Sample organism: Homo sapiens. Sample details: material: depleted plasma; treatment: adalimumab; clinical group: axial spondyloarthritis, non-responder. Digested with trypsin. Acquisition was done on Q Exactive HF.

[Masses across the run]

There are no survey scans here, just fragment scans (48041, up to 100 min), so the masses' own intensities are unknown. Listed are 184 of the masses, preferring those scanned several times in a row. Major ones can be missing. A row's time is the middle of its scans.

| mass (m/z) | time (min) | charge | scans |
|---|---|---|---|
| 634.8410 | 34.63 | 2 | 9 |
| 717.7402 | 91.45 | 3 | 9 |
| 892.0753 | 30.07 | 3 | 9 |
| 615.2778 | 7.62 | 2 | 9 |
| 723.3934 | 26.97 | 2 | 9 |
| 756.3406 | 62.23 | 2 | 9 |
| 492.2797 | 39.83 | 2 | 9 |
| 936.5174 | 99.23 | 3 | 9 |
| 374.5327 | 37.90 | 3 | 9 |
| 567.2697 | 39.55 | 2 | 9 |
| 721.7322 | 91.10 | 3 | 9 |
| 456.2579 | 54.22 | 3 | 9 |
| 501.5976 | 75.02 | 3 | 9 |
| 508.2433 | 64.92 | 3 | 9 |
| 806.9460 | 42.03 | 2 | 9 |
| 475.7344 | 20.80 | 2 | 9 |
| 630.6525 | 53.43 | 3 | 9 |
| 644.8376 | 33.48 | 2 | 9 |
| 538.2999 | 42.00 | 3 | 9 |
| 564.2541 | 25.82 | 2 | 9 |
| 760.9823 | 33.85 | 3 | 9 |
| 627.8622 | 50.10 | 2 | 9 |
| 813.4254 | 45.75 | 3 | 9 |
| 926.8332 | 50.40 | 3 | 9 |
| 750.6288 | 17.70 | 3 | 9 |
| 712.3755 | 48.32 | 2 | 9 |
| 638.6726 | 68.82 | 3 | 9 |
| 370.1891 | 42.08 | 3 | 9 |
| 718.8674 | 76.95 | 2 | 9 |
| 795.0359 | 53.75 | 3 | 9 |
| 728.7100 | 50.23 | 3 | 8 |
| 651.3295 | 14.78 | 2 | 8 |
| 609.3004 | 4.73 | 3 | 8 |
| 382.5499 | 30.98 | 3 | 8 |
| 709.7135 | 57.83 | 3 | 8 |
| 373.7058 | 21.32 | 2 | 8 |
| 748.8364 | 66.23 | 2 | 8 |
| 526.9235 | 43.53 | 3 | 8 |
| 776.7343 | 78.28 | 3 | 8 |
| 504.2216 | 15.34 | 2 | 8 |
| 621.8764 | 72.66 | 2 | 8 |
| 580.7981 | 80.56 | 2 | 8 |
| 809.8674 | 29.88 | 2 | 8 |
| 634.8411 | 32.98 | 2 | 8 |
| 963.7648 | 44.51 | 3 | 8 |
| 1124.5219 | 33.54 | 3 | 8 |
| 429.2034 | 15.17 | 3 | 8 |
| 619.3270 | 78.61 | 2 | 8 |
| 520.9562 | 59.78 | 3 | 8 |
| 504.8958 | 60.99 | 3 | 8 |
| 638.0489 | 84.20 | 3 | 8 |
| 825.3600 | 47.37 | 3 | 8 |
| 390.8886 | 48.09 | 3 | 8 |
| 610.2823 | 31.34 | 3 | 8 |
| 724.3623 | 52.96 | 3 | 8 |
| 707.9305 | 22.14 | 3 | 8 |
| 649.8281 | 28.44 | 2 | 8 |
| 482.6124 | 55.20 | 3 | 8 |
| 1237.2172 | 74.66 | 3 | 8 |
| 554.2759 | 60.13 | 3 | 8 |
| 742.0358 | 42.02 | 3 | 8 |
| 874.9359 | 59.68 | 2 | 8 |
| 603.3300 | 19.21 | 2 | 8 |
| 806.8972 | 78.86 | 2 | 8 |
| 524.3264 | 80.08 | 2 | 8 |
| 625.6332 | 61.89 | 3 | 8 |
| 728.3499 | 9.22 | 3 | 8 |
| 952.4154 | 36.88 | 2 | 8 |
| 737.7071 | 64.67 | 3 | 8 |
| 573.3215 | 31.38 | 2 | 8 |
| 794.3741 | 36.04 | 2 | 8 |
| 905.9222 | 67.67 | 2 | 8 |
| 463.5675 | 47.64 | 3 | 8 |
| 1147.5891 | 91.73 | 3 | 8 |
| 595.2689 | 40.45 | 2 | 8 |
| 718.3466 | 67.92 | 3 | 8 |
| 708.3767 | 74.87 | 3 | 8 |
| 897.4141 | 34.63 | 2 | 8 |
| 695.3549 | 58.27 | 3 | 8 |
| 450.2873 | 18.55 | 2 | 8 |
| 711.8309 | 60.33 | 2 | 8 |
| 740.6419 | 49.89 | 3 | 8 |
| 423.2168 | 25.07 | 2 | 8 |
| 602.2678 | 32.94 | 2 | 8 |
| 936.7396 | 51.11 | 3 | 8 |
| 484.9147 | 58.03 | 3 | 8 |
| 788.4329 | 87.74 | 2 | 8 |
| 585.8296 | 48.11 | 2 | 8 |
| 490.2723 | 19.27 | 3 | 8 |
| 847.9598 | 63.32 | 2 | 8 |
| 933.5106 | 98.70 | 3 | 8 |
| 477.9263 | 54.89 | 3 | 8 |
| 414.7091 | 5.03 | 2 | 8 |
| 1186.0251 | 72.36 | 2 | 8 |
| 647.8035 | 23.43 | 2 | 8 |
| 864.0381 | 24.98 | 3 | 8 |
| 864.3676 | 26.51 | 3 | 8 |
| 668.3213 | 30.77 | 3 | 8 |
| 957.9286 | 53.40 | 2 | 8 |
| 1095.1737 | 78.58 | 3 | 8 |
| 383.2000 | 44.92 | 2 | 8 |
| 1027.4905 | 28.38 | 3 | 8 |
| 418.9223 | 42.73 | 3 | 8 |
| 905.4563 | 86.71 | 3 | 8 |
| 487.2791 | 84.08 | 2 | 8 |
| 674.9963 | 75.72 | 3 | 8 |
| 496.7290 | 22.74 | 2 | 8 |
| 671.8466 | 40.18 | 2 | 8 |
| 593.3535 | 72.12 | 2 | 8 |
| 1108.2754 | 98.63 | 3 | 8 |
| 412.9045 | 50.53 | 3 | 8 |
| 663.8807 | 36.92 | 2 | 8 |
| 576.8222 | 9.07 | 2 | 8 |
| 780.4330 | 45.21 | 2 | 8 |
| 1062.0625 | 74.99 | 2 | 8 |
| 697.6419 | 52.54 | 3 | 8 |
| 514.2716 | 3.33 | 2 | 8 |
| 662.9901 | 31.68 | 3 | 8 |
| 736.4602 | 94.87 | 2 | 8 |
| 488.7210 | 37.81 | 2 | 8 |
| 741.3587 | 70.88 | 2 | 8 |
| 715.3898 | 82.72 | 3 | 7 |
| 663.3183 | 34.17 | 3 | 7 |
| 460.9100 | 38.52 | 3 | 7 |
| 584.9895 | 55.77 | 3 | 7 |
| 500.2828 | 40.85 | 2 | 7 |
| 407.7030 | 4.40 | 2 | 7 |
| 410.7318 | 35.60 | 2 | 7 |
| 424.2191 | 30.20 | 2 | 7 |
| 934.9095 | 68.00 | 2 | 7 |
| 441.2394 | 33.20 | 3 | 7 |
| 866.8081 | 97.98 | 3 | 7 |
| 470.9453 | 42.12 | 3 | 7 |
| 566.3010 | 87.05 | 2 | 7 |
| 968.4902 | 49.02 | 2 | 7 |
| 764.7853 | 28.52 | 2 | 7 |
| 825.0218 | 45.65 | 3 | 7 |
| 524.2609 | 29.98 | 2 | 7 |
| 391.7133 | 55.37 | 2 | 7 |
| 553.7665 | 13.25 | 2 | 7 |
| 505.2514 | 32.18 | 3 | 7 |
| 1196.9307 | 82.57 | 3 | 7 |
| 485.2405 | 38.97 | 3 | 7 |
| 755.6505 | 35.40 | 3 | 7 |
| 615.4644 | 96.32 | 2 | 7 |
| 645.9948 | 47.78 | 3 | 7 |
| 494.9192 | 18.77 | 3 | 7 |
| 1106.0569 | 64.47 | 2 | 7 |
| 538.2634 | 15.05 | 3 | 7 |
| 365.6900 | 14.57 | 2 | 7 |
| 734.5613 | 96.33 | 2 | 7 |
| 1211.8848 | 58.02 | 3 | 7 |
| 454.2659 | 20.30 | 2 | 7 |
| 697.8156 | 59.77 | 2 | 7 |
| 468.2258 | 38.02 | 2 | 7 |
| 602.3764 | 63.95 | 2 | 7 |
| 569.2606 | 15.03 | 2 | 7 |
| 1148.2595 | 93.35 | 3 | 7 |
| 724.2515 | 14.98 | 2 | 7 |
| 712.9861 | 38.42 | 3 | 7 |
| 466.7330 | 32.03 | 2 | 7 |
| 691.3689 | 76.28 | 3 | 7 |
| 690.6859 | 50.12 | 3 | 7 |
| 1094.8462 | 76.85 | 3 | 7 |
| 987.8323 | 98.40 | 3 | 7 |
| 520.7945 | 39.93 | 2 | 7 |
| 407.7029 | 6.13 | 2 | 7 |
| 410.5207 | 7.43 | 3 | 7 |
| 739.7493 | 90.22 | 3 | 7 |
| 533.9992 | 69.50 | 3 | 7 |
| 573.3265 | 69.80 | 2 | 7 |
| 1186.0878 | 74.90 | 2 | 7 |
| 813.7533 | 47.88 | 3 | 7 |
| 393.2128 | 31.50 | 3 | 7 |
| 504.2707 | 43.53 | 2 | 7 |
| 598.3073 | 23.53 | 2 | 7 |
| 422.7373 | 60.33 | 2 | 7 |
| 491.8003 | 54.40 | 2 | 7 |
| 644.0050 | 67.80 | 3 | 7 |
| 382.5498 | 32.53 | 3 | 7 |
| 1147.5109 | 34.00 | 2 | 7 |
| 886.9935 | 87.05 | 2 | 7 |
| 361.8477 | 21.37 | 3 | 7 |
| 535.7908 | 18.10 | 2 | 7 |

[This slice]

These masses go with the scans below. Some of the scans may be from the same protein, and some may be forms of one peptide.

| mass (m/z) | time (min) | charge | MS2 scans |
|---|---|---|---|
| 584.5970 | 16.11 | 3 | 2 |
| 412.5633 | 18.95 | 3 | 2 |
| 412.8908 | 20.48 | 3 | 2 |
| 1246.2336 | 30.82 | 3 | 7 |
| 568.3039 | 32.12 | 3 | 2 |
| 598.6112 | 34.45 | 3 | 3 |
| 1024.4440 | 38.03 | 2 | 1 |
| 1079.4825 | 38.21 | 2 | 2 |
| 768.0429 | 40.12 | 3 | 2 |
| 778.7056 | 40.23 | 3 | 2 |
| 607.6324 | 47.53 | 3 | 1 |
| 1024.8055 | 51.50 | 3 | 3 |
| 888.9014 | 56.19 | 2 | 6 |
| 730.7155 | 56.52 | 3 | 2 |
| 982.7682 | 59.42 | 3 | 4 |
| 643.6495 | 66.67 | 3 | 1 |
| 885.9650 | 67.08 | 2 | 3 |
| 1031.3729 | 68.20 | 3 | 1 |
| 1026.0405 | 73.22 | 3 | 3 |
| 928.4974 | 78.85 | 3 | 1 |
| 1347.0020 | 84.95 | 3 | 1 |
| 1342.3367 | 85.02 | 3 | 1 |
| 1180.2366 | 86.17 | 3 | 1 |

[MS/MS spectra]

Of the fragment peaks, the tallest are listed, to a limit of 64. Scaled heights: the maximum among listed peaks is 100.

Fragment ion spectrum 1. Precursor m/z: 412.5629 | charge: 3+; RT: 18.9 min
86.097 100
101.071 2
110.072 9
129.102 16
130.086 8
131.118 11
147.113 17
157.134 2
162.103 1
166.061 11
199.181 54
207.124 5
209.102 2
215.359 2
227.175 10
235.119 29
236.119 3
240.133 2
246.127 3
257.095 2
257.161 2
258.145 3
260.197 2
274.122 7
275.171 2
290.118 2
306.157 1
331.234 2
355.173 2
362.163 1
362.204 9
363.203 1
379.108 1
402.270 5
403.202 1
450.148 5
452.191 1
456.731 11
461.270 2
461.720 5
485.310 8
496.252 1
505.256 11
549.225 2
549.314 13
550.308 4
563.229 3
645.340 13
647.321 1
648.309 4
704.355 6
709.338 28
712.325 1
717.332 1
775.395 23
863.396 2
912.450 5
Peak assignments: y1+ = 147.11, y2+ = 275.17, y3+ = 362.20, y4+ = 461.27, y6+ = 704.36, y8+ = 912.45, y8++ = 456.73, y9++ = 505.26, b2+ = 227.18, b7+ = 775.40, y1-H2O+ = 129.10, y1-NH3+ = 130.09, y2-H2O+ = 257.16, y2-NH3+ = 258.15, y9-H2O++ = 496.25, a2+ = 199.18, int(PH-CO) = 207.12, int(HA) = 209.10, int(PH) = 235.12, int(PHA) = 306.16, int(HANE) = 452.19, int(PHANEV) = 648.31, Imm-L/I = 86.10, Imm-Q = 101.07, Imm-H = 110.07
Interpretation: LLPHANEVSQK - 99%
Source protein: Apolipoprotein A-IV (APOA4, P06727)

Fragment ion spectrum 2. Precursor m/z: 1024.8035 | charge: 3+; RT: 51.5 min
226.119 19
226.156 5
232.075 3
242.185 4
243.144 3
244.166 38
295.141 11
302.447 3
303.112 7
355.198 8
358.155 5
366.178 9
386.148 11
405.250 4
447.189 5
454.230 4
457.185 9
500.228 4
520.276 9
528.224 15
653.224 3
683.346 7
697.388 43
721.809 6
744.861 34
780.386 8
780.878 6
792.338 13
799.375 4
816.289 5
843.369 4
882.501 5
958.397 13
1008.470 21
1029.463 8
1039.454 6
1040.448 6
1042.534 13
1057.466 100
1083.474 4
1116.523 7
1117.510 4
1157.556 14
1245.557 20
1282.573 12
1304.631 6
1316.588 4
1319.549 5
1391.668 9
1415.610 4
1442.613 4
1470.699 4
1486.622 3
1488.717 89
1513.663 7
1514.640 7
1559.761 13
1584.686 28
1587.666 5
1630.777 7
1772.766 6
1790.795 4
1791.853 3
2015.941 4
Peak assignments: y2+ = 244.17, y6+ = 697.39, y8+ = 882.50, y9+ = 1042.53, y10+ = 1157.56, y11+ = 1304.63, y12+ = 1391.67, y13+ = 1488.72, y13++ = 744.86, y14+ = 1559.76, y14++ = 780.39, y15+ = 1630.78, y16+ = 1790.80, y18+ = 2015.94, y18++ = 1008.47, b2+ = 242.19, b3+ = 405.25, b4+ = 520.28, b5+ = 683.35, b6+ = 843.37, b7+ = 958.40, b8+ = 1057.47, b10+ = 1282.57, b11+ = 1442.61, b11++ = 721.81, b12+ = 1513.66, b13+ = 1584.69, y2-H2O+ = 226.16, y3-H2O+ = 355.20, y13-H2O+ = 1470.70, b8-H2O+ = 1039.45, b8-NH3+ = 1040.45, int(PQ) = 226.12, int(C(cam)A) = 232.08, int(C(cam)AA) = 303.11, int(PQC(cam)) = 386.15, int(PSFD) = 447.19, int(PQVE) = 454.23, int(PQC(cam)A) = 457.19, int(PQC(cam)AA) = 528.22
Interpretation: KLYDYC(cam)DVPQC(cam)AAPSFDC(cam)GKPQVEPK - 99%
Source protein: Plasminogen (PLG, P00747)

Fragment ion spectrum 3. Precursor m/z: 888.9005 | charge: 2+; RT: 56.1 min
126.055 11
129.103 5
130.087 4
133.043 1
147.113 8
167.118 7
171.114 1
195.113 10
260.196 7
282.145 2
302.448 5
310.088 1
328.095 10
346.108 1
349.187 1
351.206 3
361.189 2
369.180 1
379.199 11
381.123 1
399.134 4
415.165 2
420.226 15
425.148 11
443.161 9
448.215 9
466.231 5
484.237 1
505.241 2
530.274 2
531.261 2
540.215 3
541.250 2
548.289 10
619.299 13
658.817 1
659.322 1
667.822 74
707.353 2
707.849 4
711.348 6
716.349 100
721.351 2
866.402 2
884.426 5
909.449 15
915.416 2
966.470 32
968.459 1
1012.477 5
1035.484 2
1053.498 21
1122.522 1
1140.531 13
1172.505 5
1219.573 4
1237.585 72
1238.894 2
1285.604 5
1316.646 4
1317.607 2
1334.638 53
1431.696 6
Peak assignments: y1+ = 147.11, y2+ = 260.20, y3+ = 420.23, y4+ = 548.29, y5+ = 711.35, y7+ = 909.45, y8+ = 966.47, y9+ = 1053.50, y10+ = 1140.53, y11+ = 1237.59, y11++ = 619.30, y12+ = 1334.64, y12++ = 667.82, y13+ = 1431.70, y13++ = 716.35, b3+ = 346.11, b4+ = 443.16, b5+ = 540.22, y1-H2O+ = 129.10, y1-NH3+ = 130.09, y4-H2O+ = 530.27, y4-NH3+ = 531.26, y9-H2O+ = 1035.48, y10-H2O+ = 1122.52, y11-H2O+ = 1219.57, y12-NH3+ = 1317.61, y12-H2O++ = 658.82, b3-H2O+ = 328.10, b4-H2O+ = 425.15, a4+ = 415.17, int(PP-CO) = 167.12, int(PP) = 195.11, int(PPS) = 282.15, int(PPPS) = 379.20, int(PPPSS) = 466.23, Imm-C(cam) = 133.04, y12-H2O++ isotope = 659.32
Interpretation: C(pyrocam)TTPPPSSGPTYQC(cam)LK - 70% / other - 30%
Source protein: Plasminogen (PLG, P00747), if the peptide is right

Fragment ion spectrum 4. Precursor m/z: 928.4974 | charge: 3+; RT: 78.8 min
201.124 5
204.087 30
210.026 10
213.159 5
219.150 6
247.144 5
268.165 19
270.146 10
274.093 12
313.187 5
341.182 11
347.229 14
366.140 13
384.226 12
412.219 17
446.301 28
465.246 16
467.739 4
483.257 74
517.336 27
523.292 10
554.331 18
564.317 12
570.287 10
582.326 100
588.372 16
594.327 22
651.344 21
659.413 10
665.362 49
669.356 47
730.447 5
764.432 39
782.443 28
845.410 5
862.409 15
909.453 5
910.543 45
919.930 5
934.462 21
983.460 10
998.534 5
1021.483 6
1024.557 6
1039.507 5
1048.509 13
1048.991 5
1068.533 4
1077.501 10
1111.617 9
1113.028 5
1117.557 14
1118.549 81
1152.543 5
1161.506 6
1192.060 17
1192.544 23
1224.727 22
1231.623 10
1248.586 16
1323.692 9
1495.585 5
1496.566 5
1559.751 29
Peak assignments: y8+ = 934.46, y8++ = 467.74, y9+ = 1021.48, y10+ = 1118.55, y11+ = 1231.62, y14+ = 1559.75, b2+ = 201.12, b11+ = 1111.62, b12+ = 1224.73, b3-H2O+ = 270.15
Interpretation: LSSPAVITDKVIPAC(cam)LPSPN(deam)YVVADR - 75% / other - 25%
Source protein: Plasminogen (PLG, P00747), if the peptide is right

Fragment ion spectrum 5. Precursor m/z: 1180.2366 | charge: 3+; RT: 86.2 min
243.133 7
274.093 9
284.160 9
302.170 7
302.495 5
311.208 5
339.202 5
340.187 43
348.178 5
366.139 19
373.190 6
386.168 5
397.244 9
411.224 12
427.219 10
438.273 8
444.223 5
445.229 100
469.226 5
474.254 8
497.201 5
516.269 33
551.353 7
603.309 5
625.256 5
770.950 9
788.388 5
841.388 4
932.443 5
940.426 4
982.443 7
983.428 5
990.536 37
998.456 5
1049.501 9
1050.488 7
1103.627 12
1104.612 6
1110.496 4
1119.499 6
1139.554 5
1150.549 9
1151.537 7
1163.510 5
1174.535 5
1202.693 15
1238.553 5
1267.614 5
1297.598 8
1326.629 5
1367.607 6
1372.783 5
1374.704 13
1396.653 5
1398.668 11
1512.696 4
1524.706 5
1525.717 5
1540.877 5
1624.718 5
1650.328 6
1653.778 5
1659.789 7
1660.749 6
Peak assignments: y3+ = 348.18, y4+ = 445.23, y5+ = 516.27, b3+ = 302.17, y4-H2O+ = 427.22, b3-H2O+ = 284.16, b4-H2O+ = 397.24, int(LPE) = 340.19, int(QML) = 373.19, int(EQQ) = 386.17, int(APLE) = 411.22, int(PELE) = 469.23
Interpretation: TLSLPELEQQQEQQQEQQQEQVQMLAPLES with an M+1 precursor - 10% / TLSLPELEQQ(deam)QEQQQEQQQEQVQMLAPLES - 10% / TLSLPELEQQQ(deam)EQQQEQQQEQVQMLAPLES - 10% / TLSLPELEQ(deam)QQEQQQEQQQEQVQMLAPLES - 5% / other - 65%
Source protein: Apolipoprotein A-IV (APOA4, P06727), if the peptide is right

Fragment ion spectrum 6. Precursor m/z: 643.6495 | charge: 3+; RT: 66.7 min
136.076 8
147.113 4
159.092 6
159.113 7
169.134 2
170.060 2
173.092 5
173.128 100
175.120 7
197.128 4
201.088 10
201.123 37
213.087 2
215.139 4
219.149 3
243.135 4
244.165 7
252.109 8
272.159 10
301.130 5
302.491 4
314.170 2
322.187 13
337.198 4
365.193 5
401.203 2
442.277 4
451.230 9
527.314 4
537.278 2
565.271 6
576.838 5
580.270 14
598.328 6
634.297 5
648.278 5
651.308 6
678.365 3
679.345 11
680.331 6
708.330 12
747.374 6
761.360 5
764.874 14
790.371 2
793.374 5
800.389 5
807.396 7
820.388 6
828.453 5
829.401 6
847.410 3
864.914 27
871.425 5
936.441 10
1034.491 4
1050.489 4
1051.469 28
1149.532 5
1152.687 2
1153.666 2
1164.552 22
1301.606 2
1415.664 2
Peak assignments: y1+ = 175.12, y2+ = 322.19, y3+ = 451.23, y4+ = 580.27, y5+ = 679.35, y6+ = 807.40, y7+ = 936.44, y8+ = 1051.47, y9+ = 1164.55, y10+ = 1301.61, y10++ = 651.31, y12+ = 1415.66, y12++ = 708.33, y13++ = 764.87, y14++ = 829.40, y15++ = 864.91, b2+ = 201.12, b3+ = 272.16, b4+ = 401.20, y6-NH3+ = 790.37, y14-H2O++ = 820.39, b8-H2O+ = 747.37, a2+ = 173.13, a3+ = 244.17, int(AE-CO) = 173.09, int(AE) = 201.09, int(EL-CO) = 215.14, int(EL) = 243.14, int(GGH) = 252.11, int(LAE) = 314.17, int(LGGH) = 365.19
Interpretation: SLAELGGHLDQ(deam)QVEEFR - 95%
Source protein: Apolipoprotein A-IV (APOA4, P06727)

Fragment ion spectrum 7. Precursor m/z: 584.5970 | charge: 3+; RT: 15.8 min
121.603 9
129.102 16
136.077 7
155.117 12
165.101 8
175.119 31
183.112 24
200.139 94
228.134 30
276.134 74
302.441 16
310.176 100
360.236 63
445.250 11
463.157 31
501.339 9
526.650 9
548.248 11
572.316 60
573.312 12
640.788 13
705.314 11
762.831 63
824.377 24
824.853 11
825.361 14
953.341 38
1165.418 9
Peak assignments: y1+ = 175.12, y3+ = 360.24, y5+ = 572.32, y10++ = 640.79, y11++ = 705.31, y12++ = 762.83, b2+ = 228.13, a2+ = 200.14, Imm-Y = 136.08
Interpretation: NLDENYC(cam)RN(deam)PDGKR - 80% / NLDEN(deam)YC(cam)RNPDGKR - 5% / other - 15%
These differ only in where the modification sits.
Source protein: Plasminogen (PLG, P00747)

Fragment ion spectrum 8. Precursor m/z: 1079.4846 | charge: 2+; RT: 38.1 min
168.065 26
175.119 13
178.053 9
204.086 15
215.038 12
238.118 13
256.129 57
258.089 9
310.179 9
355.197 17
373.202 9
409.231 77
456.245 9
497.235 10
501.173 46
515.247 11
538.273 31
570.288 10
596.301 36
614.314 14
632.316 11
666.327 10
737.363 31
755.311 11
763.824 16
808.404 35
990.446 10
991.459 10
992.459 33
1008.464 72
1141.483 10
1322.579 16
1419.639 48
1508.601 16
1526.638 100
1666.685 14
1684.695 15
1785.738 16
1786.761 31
Peak assignments: y1+ = 175.12, y3+ = 409.23, y4+ = 538.27, y5+ = 666.33, y6+ = 737.36, y7+ = 808.40, y9+ = 1141.48, y12+ = 1526.64, y12++ = 763.82, y14+ = 1684.70, y15+ = 1785.74, b4+ = 373.20, b7+ = 632.32, y8-H2O+ = 1008.46, y12-H2O+ = 1508.60, y12-NH3++ = 755.31, y14-H2O+ = 1666.69, b3-H2O+ = 256.13, b4-H2O+ = 355.20, b5-H2O+ = 456.25, b7-H2O+ = 614.31, int(PC(cam)) = 258.09, int(PC(cam)QD) = 501.17
Interpretation: ATTVTGTPC(cam)QDW(diox)AAQEPHR - 85% / other - 15%
Source protein: Plasminogen (PLG, P00747)

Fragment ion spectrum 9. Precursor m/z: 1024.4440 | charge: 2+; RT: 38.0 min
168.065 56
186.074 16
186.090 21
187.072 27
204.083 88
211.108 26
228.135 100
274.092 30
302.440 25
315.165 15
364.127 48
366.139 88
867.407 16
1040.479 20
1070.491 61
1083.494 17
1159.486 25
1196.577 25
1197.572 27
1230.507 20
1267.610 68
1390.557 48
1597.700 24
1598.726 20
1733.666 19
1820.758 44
Peak assignments: y3+ = 364.13, y12+ = 1159.49, y13+ = 1230.51, y14+ = 1390.56, y18+ = 1820.76, b2+ = 228.14, b3+ = 315.17, b10+ = 1083.49, b11+ = 1196.58, b12+ = 1267.61, y2-NH3+ = 187.07, b2-NH3+ = 211.11, b11+ isotope = 1197.57
Interpretation: VQSTELC(cam)AGHLAGGTDSC(cam)QG - 99%
Source protein: Plasminogen (PLG, P00747)

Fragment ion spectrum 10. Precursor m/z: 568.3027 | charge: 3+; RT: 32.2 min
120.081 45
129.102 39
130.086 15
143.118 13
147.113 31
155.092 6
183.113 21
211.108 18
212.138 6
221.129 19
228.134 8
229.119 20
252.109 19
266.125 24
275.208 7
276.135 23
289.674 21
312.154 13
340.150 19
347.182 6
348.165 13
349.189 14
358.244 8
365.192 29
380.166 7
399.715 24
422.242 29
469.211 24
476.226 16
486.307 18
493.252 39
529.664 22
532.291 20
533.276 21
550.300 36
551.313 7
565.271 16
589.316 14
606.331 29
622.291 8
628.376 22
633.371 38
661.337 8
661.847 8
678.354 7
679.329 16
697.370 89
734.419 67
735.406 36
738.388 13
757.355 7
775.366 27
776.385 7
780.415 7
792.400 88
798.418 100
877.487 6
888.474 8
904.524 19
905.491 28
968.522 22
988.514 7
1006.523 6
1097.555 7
Peak assignments: y1+ = 147.11, y2+ = 275.21, y3+ = 422.24, y4+ = 550.30, y5+ = 697.37, y5++ = 349.19, y6+ = 798.42, y6++ = 399.72, y8+ = 968.52, y9+ = 1097.56, y12++ = 738.39, b2+ = 228.13, b3+ = 365.19, b4+ = 493.25, b5+ = 606.33, b7+ = 792.40, b8+ = 905.49, b9+ = 1006.52, y1-H2O+ = 129.10, y1-NH3+ = 130.09, y3-CH4SO+ = 358.24, y4-CH4SO+ = 486.31, y4-H2O+ = 532.29, y4-NH3+ = 533.28, y5-CH4SO+ = 633.37, y6-CH4SO+ = 734.42, y6-H2O+ = 780.42, y8-CH4SO+ = 904.52, b2-NH3+ = 211.11, b3-H2O+ = 347.18, b3-NH3+ = 348.17, b4-NH3+ = 476.23, b5-NH3+ = 589.32, b7-NH3+ = 775.37, b9-H2O+ = 988.51, a8+ = 877.49, int(NH) = 252.11, int(HQ) = 266.13, int(FQ) = 276.14, int(NHQ) = 380.17, Imm-F = 120.08
Interpretation: LNHQLEGLTFQM(ox)KK - 99%
Source protein: Apolipoprotein A-IV (APOA4, P06727)

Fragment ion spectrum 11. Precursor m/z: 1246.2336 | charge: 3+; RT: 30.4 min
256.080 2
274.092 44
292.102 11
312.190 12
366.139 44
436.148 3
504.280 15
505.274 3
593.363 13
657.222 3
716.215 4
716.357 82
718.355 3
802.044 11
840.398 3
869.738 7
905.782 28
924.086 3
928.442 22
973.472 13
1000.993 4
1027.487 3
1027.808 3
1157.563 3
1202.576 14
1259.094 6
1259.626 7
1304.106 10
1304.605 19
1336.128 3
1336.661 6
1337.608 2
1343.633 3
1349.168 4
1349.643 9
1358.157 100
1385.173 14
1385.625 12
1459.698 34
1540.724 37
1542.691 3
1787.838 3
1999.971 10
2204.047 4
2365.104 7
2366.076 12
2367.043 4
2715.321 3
Peak assignments: none
Interpretation: not identified

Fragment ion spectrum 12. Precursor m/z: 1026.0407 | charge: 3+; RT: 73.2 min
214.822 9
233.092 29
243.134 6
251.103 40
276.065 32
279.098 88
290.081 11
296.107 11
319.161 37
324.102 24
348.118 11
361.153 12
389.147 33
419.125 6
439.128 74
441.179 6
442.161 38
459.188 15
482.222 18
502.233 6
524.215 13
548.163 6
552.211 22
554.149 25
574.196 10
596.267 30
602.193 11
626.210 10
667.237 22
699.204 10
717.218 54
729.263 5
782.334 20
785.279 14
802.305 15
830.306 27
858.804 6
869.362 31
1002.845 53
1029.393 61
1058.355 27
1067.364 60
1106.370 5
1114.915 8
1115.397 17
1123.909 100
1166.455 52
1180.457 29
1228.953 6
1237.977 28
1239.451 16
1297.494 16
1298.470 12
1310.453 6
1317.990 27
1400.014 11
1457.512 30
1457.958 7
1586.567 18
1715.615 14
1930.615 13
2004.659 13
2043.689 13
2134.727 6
Peak assignments: y3+ = 319.16, y4+ = 482.22, y5+ = 596.27, y7+ = 782.33, y8+ = 869.36, y9+ = 1029.39, y10+ = 1166.46, y11+ = 1297.49, y12+ = 1457.51, y12++ = 729.26, y13+ = 1586.57, y14+ = 1715.62, y16+ = 2004.66, y16++ = 1002.85, y17++ = 1067.36, y18++ = 1123.91, y19++ = 1180.46, y20++ = 1237.98, y21++ = 1317.99, b2+ = 279.10, b3+ = 442.16, b4+ = 602.19, b5+ = 717.22, b6+ = 830.31, y13-NH3++ = 785.28, y17-H2O++ = 1058.36, y18-H2O++ = 1114.92, y18-NH3++ = 1115.40, y20-H2O++ = 1228.95, b5-H2O+ = 699.20, a2+ = 251.10, a4+ = 574.20, a6+ = 802.31, int(LE) = 243.13, int(C(cam)D) = 276.07, int(EC(cam)) = 290.08, int(YC(cam)-CO) = 296.11, int(YC(cam)) = 324.10, int(C(cam)DI) = 389.15, int(EC(cam)E) = 419.13, int(DYC(cam)) = 439.13, int(C(cam)DIL) = 502.23, int(EC(cam)EE) = 548.16, int(YC(cam)DI) = 552.21
Interpretation: YDYC(cam)DILEC(cam)EEEC(cam)MHC(cam)SGENYDGK - 99%
Source protein: Plasminogen (PLG, P00747)

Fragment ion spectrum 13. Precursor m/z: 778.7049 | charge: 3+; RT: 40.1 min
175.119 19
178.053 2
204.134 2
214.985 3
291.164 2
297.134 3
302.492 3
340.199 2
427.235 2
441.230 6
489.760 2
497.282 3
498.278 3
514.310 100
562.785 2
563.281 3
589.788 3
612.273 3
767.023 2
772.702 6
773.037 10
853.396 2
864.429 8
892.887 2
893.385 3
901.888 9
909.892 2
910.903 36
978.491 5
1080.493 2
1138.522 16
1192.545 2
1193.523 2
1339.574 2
Peak assignments: y1+ = 175.12, y4+ = 514.31, y8+ = 978.49, y9+ = 1138.52, b5+ = 612.27, b7++ = 441.23, b8++ = 489.76, b13++ = 853.40, b14++ = 910.90, b17++ = 1080.49, y4-NH3+ = 497.28, b7-NH3+ = 864.43, b9-H2O++ = 589.79, b10-NH3+ = 1339.57, b14-H2O++ = 901.89, prec-H2O+++ = 772.70, prec-NH3+++ = 773.04, int(PNK) = 340.20
Interpretation: NPDRELRPW(diox)C(cam)FTTDPNKR - 40% / other - 60%
Source protein: Plasminogen (PLG, P00747), if the peptide is right

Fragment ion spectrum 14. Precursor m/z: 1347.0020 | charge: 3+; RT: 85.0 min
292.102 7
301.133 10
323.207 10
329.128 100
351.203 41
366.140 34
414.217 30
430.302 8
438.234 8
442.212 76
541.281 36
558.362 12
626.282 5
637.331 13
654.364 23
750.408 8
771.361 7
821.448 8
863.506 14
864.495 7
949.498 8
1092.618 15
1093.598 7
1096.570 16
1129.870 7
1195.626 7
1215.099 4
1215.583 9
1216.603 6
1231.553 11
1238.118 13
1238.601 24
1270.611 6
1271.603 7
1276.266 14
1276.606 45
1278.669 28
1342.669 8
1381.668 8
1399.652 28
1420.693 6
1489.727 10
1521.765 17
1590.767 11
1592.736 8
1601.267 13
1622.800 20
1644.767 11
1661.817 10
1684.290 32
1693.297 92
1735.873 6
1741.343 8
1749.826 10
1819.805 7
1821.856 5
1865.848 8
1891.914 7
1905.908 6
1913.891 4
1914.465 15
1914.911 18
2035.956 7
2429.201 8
Peak assignments: none
Interpretation: not identified

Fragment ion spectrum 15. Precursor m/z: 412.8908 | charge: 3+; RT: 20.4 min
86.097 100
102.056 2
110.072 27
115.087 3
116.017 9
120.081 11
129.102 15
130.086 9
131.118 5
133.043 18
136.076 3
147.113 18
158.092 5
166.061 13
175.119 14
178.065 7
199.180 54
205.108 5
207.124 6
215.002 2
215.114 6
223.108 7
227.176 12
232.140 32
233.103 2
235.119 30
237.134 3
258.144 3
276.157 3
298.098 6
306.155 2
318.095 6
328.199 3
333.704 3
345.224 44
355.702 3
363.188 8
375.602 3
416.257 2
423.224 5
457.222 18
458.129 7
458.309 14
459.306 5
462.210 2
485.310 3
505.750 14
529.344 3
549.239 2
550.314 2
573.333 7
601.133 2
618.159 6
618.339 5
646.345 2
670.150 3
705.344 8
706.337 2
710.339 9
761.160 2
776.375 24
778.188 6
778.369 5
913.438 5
Relative to scan 1, the neutral mass is about 0.98 Da heavier. Shared peaks include that scan's b2+ and y1+. Shifted by that mass, divided by the ion's charge: that scan's y2+ to 276.16, y3+ to 363.19, y6+ to 705.34, y8+ to 913.44, y8++ to 457.22.
Peak assignments: y1+ = 147.11, y2+ = 276.16, y3+ = 363.19, y6+ = 705.34, y7+ = 776.38, y8+ = 913.44, y8++ = 457.22, y9++ = 505.75, b2+ = 227.18, y1-H2O+ = 129.10, y1-NH3+ = 130.09, y2-H2O+ = 258.14, a2+ = 199.18, int(PH-CO) = 207.12, int(PH) = 235.12, int(PHA) = 306.16, int(PHANE) = 549.24, Imm-L/I = 86.10, Imm-E = 102.06, Imm-H = 110.07
Interpretation: LLPHANEVSQ(deam)K - 99%
Source protein: Apolipoprotein A-IV (APOA4, P06727)

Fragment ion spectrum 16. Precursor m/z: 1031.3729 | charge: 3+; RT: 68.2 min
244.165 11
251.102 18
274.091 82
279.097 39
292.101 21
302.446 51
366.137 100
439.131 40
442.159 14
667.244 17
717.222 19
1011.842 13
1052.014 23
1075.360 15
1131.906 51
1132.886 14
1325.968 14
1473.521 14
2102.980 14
Peak assignments: y12+ = 1473.52, y17++ = 1075.36, y18++ = 1131.91, y21++ = 1325.97, b2+ = 279.10, b3+ = 442.16, b5+ = 717.22, a2+ = 251.10, int(DYC(cam)) = 439.13
Interpretation: YDYC(cam)DILEC(cam)EEEC(cam)M(ox)HC(cam)SGENYDGK - 40% / other - 60%
Source protein: Plasminogen (PLG, P00747), if the peptide is right

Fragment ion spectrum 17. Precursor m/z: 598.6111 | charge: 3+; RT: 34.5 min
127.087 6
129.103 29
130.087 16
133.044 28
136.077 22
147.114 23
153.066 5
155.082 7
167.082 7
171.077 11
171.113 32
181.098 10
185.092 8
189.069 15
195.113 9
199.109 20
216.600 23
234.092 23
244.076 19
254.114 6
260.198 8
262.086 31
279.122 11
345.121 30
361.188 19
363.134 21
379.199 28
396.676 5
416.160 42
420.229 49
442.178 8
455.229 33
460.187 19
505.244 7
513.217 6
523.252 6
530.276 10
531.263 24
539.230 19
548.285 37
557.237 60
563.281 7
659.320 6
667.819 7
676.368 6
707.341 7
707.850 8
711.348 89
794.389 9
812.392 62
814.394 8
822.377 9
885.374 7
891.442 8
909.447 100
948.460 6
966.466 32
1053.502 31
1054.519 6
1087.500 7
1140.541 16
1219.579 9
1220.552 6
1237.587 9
Peak assignments: y1+ = 147.11, y2+ = 260.20, y3+ = 420.23, y4+ = 548.29, y5+ = 711.35, y6+ = 812.39, y7+ = 909.45, y7++ = 455.23, y8+ = 966.47, y9+ = 1053.50, y10+ = 1140.54, y11+ = 1237.59, y12++ = 667.82, b2+ = 262.09, b3+ = 363.13, b4+ = 460.19, b5+ = 557.24, b9+ = 885.37, y1-H2O+ = 129.10, y1-NH3+ = 130.09, y4-H2O+ = 530.28, y4-NH3+ = 531.26, y6-H2O+ = 794.39, y7-H2O+ = 891.44, y8-H2O+ = 948.46, y11-H2O+ = 1219.58, y11-NH3+ = 1220.55, y12-NH3++ = 659.32, y13-H2O++ = 707.34, y13-NH3++ = 707.85, b2-H2O+ = 244.08, b3-H2O+ = 345.12, b4-H2O+ = 442.18, b5-H2O+ = 539.23, a1+ = 133.04, a2+ = 234.09, int(GP-CO) = 127.09, int(GP) = 155.08, int(PS-H2O) = 167.08, int(TP-CO) = 171.11, int(TP-H2O) = 181.10, int(PS) = 185.09, int(PP) = 195.11, int(TP) = 199.11, int(PPPS) = 379.20, int(PPPSSG) = 523.25, Imm-Y = 136.08
Interpretation: C(cam)TTPPPSSGPTYQC(cam)LK - 99%
Source protein: Plasminogen (PLG, P00747)

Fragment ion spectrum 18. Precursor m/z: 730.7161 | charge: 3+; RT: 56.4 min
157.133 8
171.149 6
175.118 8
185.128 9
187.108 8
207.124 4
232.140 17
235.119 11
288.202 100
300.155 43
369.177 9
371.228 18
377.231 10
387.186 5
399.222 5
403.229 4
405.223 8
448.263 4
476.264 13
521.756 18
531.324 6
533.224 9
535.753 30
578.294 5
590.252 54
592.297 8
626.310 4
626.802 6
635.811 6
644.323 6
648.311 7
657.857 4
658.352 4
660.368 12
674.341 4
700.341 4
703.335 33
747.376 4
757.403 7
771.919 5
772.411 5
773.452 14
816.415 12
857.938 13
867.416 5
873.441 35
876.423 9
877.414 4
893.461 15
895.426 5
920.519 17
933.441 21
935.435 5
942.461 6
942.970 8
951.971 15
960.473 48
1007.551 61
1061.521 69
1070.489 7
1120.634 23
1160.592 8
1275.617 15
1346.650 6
Peak assignments: y1+ = 175.12, y2+ = 288.20, y3+ = 403.23, y4+ = 531.32, y5+ = 660.37, y6+ = 773.45, y7+ = 920.52, y8+ = 1007.55, y9+ = 1120.63, y11++ = 657.86, y13++ = 771.92, y15++ = 857.94, y16++ = 893.46, b4+ = 405.22, b5+ = 476.26, b7+ = 648.31, b8+ = 747.38, b9+ = 876.42, b10+ = 933.44, b11+ = 1070.49, b11++ = 535.75, b12++ = 592.30, b13++ = 635.81, b18++ = 951.97, b13-H2O++ = 626.80, b14-H2O++ = 700.34, b18-H2O++ = 942.97, a4+ = 377.23, a5+ = 448.26, int(PH-CO) = 207.12, int(PH) = 235.12, int(LEK) = 371.23
Interpretation: LGPHAGDVEGHLSFLEKDLR - 99%
Source protein: Apolipoprotein A-IV (APOA4, P06727)
Apparently also in the isolation window: IADVTSGLIGGEDGR (2+), giving b2+ = 185.13, y2+ = 232.14, b3+ = 300.16, b4+ = 399.22, y6+ = 590.25, b7+ = 644.32, y7+ = 703.34, b8+ = 757.40, y8+ = 816.42, y9+ = 873.44, y10+ = 960.47, y11+ = 1061.52, y12+ = 1160.59, y13+ = 1275.62, y14+ = 1346.65

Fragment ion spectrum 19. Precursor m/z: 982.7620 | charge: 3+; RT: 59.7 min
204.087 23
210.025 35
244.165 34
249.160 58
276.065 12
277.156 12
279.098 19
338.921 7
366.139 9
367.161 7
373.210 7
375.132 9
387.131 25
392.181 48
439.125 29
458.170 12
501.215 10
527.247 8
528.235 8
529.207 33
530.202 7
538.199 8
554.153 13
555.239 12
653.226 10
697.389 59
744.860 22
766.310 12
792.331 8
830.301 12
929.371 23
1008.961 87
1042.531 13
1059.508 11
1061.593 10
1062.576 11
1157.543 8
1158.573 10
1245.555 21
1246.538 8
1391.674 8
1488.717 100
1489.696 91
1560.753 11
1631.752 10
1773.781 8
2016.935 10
Peak assignments: y2+ = 244.17, y3+ = 373.21, y6+ = 697.39, y9+ = 1042.53, y12+ = 1391.67, y13+ = 1488.72, y13++ = 744.86, y18+ = 2016.94, y18++ = 1008.96, b2+ = 277.16, b3+ = 392.18, b4+ = 555.24, b6+ = 830.30, b7+ = 929.37, y16-NH3+ = 1773.78, a2+ = 249.16, a4+ = 527.25, int(C(cam)D) = 276.07, int(YD) = 279.10, int(C(cam)DV) = 375.13, int(PQ(deam)C(cam)) = 387.13, int(DYC(cam)) = 439.13, int(PQ(deam)C(cam)A) = 458.17, int(PQ(deam)C(cam)AA) = 529.21, int(YC(cam)DV) = 538.20, int(DYC(cam)D) = 554.15
Interpretation: LYDYC(cam)DVPQ(deam)C(cam)AAPSFDC(cam)GKPQVEPK with an M+1 precursor - 90%
Source protein: Plasminogen (PLG, P00747)

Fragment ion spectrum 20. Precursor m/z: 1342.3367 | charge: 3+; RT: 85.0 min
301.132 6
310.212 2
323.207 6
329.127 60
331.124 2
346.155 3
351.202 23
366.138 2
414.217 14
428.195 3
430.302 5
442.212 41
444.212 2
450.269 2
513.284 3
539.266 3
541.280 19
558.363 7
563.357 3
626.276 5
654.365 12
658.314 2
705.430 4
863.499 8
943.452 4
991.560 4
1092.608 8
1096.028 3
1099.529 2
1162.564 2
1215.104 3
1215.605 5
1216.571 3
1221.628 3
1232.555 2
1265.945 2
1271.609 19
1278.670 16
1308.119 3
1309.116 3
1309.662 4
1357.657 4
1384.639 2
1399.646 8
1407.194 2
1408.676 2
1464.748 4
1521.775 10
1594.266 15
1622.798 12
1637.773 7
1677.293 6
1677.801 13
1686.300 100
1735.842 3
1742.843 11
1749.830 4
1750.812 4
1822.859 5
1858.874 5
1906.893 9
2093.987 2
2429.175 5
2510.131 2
Peak assignments: y4+ = 430.30, y6+ = 558.36, y7+ = 705.43, y9+ = 863.50, y10+ = 991.56, y11+ = 1092.61, y12+ = 1221.63, y13+ = 1278.67, y14+ = 1464.75, y15+ = 1521.78, y16+ = 1622.80, y22+ = 2429.18, y22++ = 1215.10, y24++ = 1308.12, y25++ = 1357.66, y26++ = 1407.19, y29++ = 1594.27, y30++ = 1637.77, y31++ = 1686.30, y32++ = 1742.84, y33++ = 1822.86, y35++ = 1906.89, y35+++ = 1271.61, b3+ = 310.21, b5+ = 541.28, b6+ = 654.37, y31-H2O++ = 1677.29, y31-NH3++ = 1677.80, a5+ = 513.28, int(PAC(cam)) = 329.13, int(IPAC(cam)) = 442.21, int(PAC(cam)LP) = 539.27, int(PSPNYV) = 658.31, y22++ isotope = 1215.61
Interpretation: VIPAC(cam)LPSPNYVVADRTEC(cam)FITGWGETQGTFGAGLLK - 99%
Source protein: Plasminogen (PLG, P00747)

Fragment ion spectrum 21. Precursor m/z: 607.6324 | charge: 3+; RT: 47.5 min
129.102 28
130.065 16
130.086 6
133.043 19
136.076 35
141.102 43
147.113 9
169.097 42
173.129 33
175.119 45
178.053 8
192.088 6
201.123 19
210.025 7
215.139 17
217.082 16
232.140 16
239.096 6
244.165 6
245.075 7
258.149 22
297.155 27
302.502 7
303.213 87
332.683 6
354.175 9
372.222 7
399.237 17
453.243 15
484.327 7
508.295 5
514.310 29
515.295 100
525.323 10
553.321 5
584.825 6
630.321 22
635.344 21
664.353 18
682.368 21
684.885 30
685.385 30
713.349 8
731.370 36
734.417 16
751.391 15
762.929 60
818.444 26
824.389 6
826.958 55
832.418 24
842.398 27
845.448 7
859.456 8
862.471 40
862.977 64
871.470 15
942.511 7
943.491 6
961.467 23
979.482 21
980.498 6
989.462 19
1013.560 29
Peak assignments: y1+ = 175.12, y2+ = 303.21, y4+ = 515.30, y4++ = 258.15, y5+ = 630.32, y6+ = 731.37, y7+ = 832.42, y8+ = 979.48, b3+ = 399.24, b5+ = 682.37, b6+ = 842.40, b7+ = 989.46, y8-H2O+ = 961.47, b5-H2O+ = 664.35, b5-H2O++ = 332.68, b6-H2O+ = 824.39, a2+ = 215.14, int(LRPW) = 553.32, Imm-C(cam) = 133.04
Interpretation: ELRPWC(cam)FTTDPN(deam)KR - 98%
Source protein: Plasminogen (PLG, P00747)

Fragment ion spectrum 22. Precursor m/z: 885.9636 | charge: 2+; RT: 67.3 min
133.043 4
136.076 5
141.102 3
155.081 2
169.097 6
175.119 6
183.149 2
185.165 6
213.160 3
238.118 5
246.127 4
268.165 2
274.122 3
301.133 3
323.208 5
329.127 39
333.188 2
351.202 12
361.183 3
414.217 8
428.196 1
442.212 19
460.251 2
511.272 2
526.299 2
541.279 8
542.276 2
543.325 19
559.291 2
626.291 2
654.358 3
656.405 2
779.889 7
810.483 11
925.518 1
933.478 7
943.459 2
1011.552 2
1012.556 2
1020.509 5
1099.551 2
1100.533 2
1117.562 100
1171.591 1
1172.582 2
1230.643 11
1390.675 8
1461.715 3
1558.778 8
Peak assignments: y1+ = 175.12, y3+ = 361.18, y4+ = 460.25, y8+ = 933.48, y9+ = 1020.51, y10+ = 1117.56, y10++ = 559.29, y11+ = 1230.64, y12+ = 1390.68, y13+ = 1461.72, y14+ = 1558.78, y14++ = 779.89, b2+ = 213.16, b5+ = 541.28, b6+ = 654.36, y10-H2O+ = 1099.55, y10-NH3+ = 1100.53, a2+ = 185.17, int(PA-CO) = 141.10, int(PA) = 169.10, int(C(cam)L-CO) = 246.13, int(C(cam)L) = 274.12, int(PAC(cam)) = 329.13, int(IPAC(cam)) = 442.21, Imm-C(cam) = 133.04, Imm-Y = 136.08
Interpretation: VIPAC(cam)LPSPNYVVADR - 99%
Source protein: Plasminogen (PLG, P00747)

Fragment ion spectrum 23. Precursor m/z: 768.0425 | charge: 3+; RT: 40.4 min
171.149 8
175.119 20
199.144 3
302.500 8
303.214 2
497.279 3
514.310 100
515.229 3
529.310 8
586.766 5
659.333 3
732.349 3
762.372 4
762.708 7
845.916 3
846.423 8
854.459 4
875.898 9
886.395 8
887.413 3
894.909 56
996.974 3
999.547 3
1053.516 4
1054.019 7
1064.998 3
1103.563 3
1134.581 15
Peak assignments: y1+ = 175.12, y2+ = 303.21, y4+ = 514.31, y15+++ = 659.33, b14++ = 894.91, y4-NH3+ = 497.28, b14-NH3++ = 886.40, prec-NH3+++ = 762.37, prec-NH3+++ isotope = 762.71
Interpretation: NPDRELRPWC(cam)FTTDPNKR - 60% / other - 40%
Source protein: Plasminogen (PLG, P00747), if the peptide is right

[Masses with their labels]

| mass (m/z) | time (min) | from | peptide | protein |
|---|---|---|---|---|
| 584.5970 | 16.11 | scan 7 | NLDENYC(cam)RN(deam)PDGKR (site uncertain) | PLG |
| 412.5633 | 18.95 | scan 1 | LLPHANEVSQK | APOA4 |
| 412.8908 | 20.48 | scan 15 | LLPHANEVSQ(deam)K | APOA4 |
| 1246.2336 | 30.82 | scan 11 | not assigned | - |
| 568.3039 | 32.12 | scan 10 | LNHQLEGLTFQM(ox)KK | APOA4 |
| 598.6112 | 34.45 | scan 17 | C(cam)TTPPPSSGPTYQC(cam)LK | PLG |
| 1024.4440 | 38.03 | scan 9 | VQSTELC(cam)AGHLAGGTDSC(cam)QG | PLG |
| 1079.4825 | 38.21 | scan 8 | ATTVTGTPC(cam)QDW(diox)AAQEPHR | PLG |
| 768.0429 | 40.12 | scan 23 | NPDRELRPWC(cam)FTTDPNKR (uncertain) | PLG, if the peptide is right |
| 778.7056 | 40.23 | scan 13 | NPDRELRPW(diox)C(cam)FTTDPNKR (only a guess) | PLG, if the peptide is right |
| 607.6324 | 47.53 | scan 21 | ELRPWC(cam)FTTDPN(deam)KR | PLG |
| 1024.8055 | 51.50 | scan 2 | KLYDYC(cam)DVPQC(cam)AAPSFDC(cam)GKPQVEPK | PLG |
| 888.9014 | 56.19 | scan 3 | C(pyrocam)TTPPPSSGPTYQC(cam)LK (uncertain) | PLG, if the peptide is right |
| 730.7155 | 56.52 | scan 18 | LGPHAGDVEGHLSFLEKDLR | APOA4 |
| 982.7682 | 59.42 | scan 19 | LYDYC(cam)DVPQ(deam)C(cam)AAPSFDC(cam)GKPQVEPK with an M+1 precursor | PLG |
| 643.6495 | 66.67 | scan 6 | SLAELGGHLDQ(deam)QVEEFR | APOA4 |
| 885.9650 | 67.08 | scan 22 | VIPAC(cam)LPSPNYVVADR | PLG |
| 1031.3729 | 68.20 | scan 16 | YDYC(cam)DILEC(cam)EEEC(cam)M(ox)HC(cam)SGENYDGK (only a guess) | PLG, if the peptide is right |
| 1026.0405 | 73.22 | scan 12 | YDYC(cam)DILEC(cam)EEEC(cam)MHC(cam)SGENYDGK | PLG |
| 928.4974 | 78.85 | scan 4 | LSSPAVITDKVIPAC(cam)LPSPN(deam)YVVADR (uncertain) | PLG, if the peptide is right |
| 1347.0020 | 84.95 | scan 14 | not assigned | - |
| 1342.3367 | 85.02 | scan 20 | VIPAC(cam)LPSPNYVVADRTEC(cam)FITGWGETQGTFGAGLLK | PLG |
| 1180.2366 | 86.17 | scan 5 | TLSLPELEQQQEQQQEQQQEQVQMLAPLES with an M+1 precursor (only a guess) | APOA4, if the peptide is right |

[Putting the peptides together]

- Scans 1, 6, 10, 15 and 18: 4 peptides of Apolipoprotein A-IV (APOA4, P06727). These scans cover residues 113-123, 234-247, 288-304 and 329-348 of its 396 residues. Scan 5 may belong here too.
- Scans 2, 7, 8, 9, 12, 17, 19, 20, 21 and 22: 10 peptides of Plasminogen (PLG, P00747). These scans cover residues 173-196, 240-253, 262-277, 318-331, 494-512, 550-575, 681-717 and 739-758 of its 810 residues. Scans 3, 4, 13, 16 and 23 may belong here too.